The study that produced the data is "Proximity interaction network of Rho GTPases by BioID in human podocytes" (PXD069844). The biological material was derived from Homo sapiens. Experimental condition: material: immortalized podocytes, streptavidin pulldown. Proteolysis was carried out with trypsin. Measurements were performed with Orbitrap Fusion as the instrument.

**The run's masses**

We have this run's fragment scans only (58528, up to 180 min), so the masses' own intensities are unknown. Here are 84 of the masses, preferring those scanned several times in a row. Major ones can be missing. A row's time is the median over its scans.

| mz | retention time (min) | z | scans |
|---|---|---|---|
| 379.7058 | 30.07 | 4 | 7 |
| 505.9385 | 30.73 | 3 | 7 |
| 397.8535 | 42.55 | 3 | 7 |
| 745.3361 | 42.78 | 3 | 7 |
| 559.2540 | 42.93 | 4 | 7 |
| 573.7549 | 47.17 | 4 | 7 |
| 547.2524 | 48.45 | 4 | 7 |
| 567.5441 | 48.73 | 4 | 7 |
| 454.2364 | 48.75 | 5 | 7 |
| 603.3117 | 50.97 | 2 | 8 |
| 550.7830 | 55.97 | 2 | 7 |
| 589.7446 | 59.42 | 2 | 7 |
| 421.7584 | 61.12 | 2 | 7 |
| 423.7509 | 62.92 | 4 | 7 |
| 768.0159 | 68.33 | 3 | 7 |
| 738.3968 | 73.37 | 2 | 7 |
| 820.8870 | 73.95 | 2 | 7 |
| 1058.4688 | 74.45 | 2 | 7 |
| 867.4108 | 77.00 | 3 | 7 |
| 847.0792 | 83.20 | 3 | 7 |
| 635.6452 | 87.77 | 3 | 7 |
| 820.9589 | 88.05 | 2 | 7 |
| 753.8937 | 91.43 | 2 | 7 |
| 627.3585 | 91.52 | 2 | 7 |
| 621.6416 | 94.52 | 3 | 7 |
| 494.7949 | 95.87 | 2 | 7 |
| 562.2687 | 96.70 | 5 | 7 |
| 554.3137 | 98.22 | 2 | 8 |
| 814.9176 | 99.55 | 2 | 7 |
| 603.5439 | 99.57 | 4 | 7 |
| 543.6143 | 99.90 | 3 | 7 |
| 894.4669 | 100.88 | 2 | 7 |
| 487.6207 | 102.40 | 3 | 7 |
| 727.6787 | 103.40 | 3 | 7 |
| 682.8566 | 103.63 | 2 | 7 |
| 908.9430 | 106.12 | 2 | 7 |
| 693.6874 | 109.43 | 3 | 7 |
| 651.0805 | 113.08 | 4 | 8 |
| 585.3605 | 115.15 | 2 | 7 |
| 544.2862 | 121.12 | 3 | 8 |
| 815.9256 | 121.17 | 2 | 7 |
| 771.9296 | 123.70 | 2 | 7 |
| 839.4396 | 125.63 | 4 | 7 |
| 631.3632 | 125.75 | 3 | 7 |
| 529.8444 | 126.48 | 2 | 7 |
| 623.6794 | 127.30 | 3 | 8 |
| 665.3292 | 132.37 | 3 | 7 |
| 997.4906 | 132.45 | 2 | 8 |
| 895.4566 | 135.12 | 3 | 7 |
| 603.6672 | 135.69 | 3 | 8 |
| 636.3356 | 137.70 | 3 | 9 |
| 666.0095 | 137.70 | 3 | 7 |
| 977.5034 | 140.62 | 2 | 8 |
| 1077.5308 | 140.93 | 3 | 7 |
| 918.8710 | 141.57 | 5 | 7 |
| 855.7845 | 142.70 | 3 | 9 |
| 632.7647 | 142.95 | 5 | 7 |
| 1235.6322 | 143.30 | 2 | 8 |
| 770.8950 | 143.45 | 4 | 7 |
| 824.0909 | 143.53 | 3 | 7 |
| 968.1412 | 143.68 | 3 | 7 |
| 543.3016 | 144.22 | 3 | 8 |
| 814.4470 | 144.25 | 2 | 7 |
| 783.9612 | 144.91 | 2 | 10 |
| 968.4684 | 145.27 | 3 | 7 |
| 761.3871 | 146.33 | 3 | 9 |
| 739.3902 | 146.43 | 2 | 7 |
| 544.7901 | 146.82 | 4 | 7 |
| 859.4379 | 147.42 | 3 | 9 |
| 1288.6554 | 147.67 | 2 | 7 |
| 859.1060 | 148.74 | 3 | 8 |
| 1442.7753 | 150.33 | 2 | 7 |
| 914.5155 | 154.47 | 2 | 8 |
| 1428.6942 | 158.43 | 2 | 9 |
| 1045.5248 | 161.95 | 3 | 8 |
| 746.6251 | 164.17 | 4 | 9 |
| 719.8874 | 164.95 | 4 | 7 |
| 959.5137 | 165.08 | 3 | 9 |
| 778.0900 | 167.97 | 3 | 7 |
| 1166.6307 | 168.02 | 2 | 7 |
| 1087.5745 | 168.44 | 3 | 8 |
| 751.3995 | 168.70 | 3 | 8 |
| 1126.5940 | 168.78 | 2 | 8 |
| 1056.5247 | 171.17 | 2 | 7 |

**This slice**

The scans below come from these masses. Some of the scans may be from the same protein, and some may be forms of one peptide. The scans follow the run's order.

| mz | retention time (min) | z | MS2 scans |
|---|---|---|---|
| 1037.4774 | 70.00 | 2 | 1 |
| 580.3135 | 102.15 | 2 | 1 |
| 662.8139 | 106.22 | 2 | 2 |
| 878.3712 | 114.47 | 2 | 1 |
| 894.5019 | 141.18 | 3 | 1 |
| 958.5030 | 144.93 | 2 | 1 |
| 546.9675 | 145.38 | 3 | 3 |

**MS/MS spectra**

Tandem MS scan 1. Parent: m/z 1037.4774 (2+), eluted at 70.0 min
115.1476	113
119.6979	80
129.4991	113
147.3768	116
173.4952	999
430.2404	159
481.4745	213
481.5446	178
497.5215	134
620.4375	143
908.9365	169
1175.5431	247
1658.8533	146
Putative peptide: GAEPETGSAVSAAQC[+58.0055]QVGPTR [uncertain]
Protein: Translation initiation factor eIF2B subunit delta (EIF2B4, Q9UI10), if the peptide is right
Fragment matches:
y4	430.2404
y11	1175.5431
y18++	908.9365

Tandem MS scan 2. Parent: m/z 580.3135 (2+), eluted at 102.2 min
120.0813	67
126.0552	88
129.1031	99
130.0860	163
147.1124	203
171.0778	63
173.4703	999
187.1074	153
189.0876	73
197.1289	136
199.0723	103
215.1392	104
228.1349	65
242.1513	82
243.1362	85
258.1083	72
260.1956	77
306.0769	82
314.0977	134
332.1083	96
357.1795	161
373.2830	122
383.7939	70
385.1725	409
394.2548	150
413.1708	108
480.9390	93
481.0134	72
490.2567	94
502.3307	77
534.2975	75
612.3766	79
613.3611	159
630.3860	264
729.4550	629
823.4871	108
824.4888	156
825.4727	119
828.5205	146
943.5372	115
Putative peptide: ESDVVQELLK [secure]
Protein: Ubiquitin carboxyl-terminal hydrolase 36 (USP36, Q9P275)
Fragment matches:
y1 +K	147.1124
y2 +L	260.1956
y3 +L	373.2830
y4 +E	502.3307
y5 +Q	630.3860
y6 +V	729.4550
y7 +V	828.5205
y8 +D	943.5372
b3 +ESD	332.1083
y1-H2O	129.1031
y1-NH3	130.0860
y5-H2O	612.3766
y5-NH3	613.3611
b2-H2O	199.0723
b3-H2O	314.0977
b4-H2O	413.1708
a2	189.0876
internal-EL-CO	215.1392
internal-VQ	228.1349
internal-EL	243.1362
internal-QE	258.1083
internal-VQE	357.1795

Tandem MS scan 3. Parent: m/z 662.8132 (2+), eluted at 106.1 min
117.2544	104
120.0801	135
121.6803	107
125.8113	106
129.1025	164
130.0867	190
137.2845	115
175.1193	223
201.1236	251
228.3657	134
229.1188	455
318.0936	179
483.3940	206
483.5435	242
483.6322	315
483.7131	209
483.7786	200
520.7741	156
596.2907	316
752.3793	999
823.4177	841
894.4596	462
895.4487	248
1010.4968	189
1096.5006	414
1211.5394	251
Putative peptide: LDSDAAGVFC[+58.0055]IR [secure]
Protein: DNA-directed RNA polymerase I subunit RPA43 (POLR1F, Q3B726)
Fragment matches:
y1 +R	175.1193
y4 +FC[+58.0055]I	596.2907
y6 +GV	752.3793
y7 +A	823.4177
y8 +A	894.4596
y10 +SD	1096.5006
y11 +D	1211.5394
b2 +LD	229.1188
a2	201.1236
internal-DSD	318.0936
immonium F	120.0801

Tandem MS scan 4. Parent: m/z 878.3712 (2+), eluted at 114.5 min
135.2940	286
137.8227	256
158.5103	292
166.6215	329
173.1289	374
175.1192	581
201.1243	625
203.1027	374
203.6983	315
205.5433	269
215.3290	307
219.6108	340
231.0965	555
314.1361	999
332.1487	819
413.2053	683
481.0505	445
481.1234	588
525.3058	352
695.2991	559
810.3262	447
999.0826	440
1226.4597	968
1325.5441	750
Putative peptide: TETVVDDWDEEFDR [secure]
Protein: Ubiquitin carboxyl-terminal hydrolase 36 (USP36, Q9P275)
Fragment matches:
y1 +R	175.1192
y5	695.2991
y6 +D	810.3262
y9 +DDW	1226.4597
b2 +TE	231.0965
b3 +T	332.1487
b3-H2O	314.1361
b4-H2O	413.2053
a2	203.1027
internal-TV-CO	173.1289
internal-TV	201.1243

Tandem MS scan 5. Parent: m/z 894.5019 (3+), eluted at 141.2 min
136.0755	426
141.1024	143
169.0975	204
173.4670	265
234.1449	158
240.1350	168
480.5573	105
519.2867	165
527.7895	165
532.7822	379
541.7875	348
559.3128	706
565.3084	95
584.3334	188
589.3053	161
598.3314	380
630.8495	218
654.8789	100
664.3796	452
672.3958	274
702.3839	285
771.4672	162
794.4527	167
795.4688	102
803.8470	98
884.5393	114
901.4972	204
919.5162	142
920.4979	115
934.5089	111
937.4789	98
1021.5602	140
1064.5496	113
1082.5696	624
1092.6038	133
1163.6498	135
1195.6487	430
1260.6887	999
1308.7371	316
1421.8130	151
Putative peptide: SLVHAGVPASYLLIPAASYVLPEVSK [secure]
Protein: Translation initiation factor eIF2B subunit delta (EIF2B4, Q9UI10)
Fragment matches:
y2 +SK	234.1449
y5 +PEV	559.3128
y6 +L	672.3958
y7 +V	771.4672
y9 +SY	1021.5602
y10 +A	1092.6038
y11 +A	1163.6498
y12 +P	1260.6887
y12++	630.8495
b6	565.3084
b7 +V	664.3796
b10 +PAS	919.5162
b11 +Y	1082.5696
b11++	541.7875
b12 +L	1195.6487
b12++	598.3314
b13 +L	1308.7371
b13++	654.8789
b14 +I	1421.8130
b16++ +PA	795.4688
b10-H2O	901.4972
b11-H2O	1064.5496
b11-H2O++	532.7822
internal-PA-CO	141.1024
internal-PA	169.0975
internal-PAA	240.1350
immonium Y	136.0755

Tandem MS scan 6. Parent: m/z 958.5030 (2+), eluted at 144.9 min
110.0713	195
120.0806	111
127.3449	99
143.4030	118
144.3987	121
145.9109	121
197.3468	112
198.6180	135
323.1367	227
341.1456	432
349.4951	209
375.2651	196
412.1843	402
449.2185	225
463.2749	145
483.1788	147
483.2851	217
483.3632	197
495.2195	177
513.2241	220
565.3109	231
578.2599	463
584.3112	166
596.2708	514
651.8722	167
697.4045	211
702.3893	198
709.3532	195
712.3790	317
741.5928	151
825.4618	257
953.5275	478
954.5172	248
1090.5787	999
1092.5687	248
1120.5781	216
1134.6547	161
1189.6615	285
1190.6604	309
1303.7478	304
Putative peptide: [-17.0265]-QTQATTLVHQIFGGYLR [secure]
Protein: Ubiquitin carboxyl-terminal hydrolase 36 (USP36, Q9P275)
Fragment matches:
y5	565.3109
y6 +F	712.3790
y7 +I	825.4618
y8 +Q	953.5275
y9 +H	1090.5787
y10 +V	1189.6615
y11++ +L	651.8722
y12++ +T	702.3893
b3 +[-17.0265]-QTQ	341.1456
b4 +A	412.1843
b5 +T	513.2241
b3-H2O	323.1367
b5-H2O	495.2195
b6-H2O	596.2708
b7-H2O	709.3532
immonium H	110.0713
immonium F	120.0806
y10 isotope	1190.6604

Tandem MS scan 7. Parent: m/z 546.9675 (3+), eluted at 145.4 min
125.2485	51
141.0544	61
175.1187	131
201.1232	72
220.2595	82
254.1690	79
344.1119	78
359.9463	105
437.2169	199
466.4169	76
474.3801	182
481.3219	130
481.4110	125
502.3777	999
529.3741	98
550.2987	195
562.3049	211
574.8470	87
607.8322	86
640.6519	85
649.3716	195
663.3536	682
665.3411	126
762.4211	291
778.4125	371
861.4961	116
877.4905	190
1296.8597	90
Putative peptide: LHDAIVEVVTC[+58.0055]LLR [secure]
Protein: Dynamin-1-like protein (DNM1L, O00429)
Fragment matches:
y1 +R	175.1187
y4 +C[+58.0055]LL	562.3049
y5 +T	663.3536
y6 +V	762.4211
y7 +V	861.4961
b4	437.2169
b5 +I	550.2987
b6 +V	649.3716
b7 +E	778.4125
b8 +V	877.4905
internal-VT	201.1232

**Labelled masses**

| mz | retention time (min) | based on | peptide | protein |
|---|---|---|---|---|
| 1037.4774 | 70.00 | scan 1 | GAEPETGSAVSAAQC[+58.0055]QVGPTR (uncertain) | EIF2B4, if the peptide is right |
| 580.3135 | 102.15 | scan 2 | ESDVVQELLK | USP36 |
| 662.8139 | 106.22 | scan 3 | LDSDAAGVFC[+58.0055]IR | POLR1F |
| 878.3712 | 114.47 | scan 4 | TETVVDDWDEEFDR | USP36 |
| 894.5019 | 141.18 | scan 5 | SLVHAGVPASYLLIPAASYVLPEVSK | EIF2B4 |
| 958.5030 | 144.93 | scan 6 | [-17.0265]-QTQATTLVHQIFGGYLR | USP36 |
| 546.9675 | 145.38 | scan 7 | LHDAIVEVVTC[+58.0055]LLR | DNM1L |

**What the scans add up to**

- Scans 2, 4 and 6: 3 peptides of Ubiquitin carboxyl-terminal hydrolase 36 (USP36, Q9P275). These scans cover residues 234-250, 1022-1031 and 1065-1078 of its 1123 residues.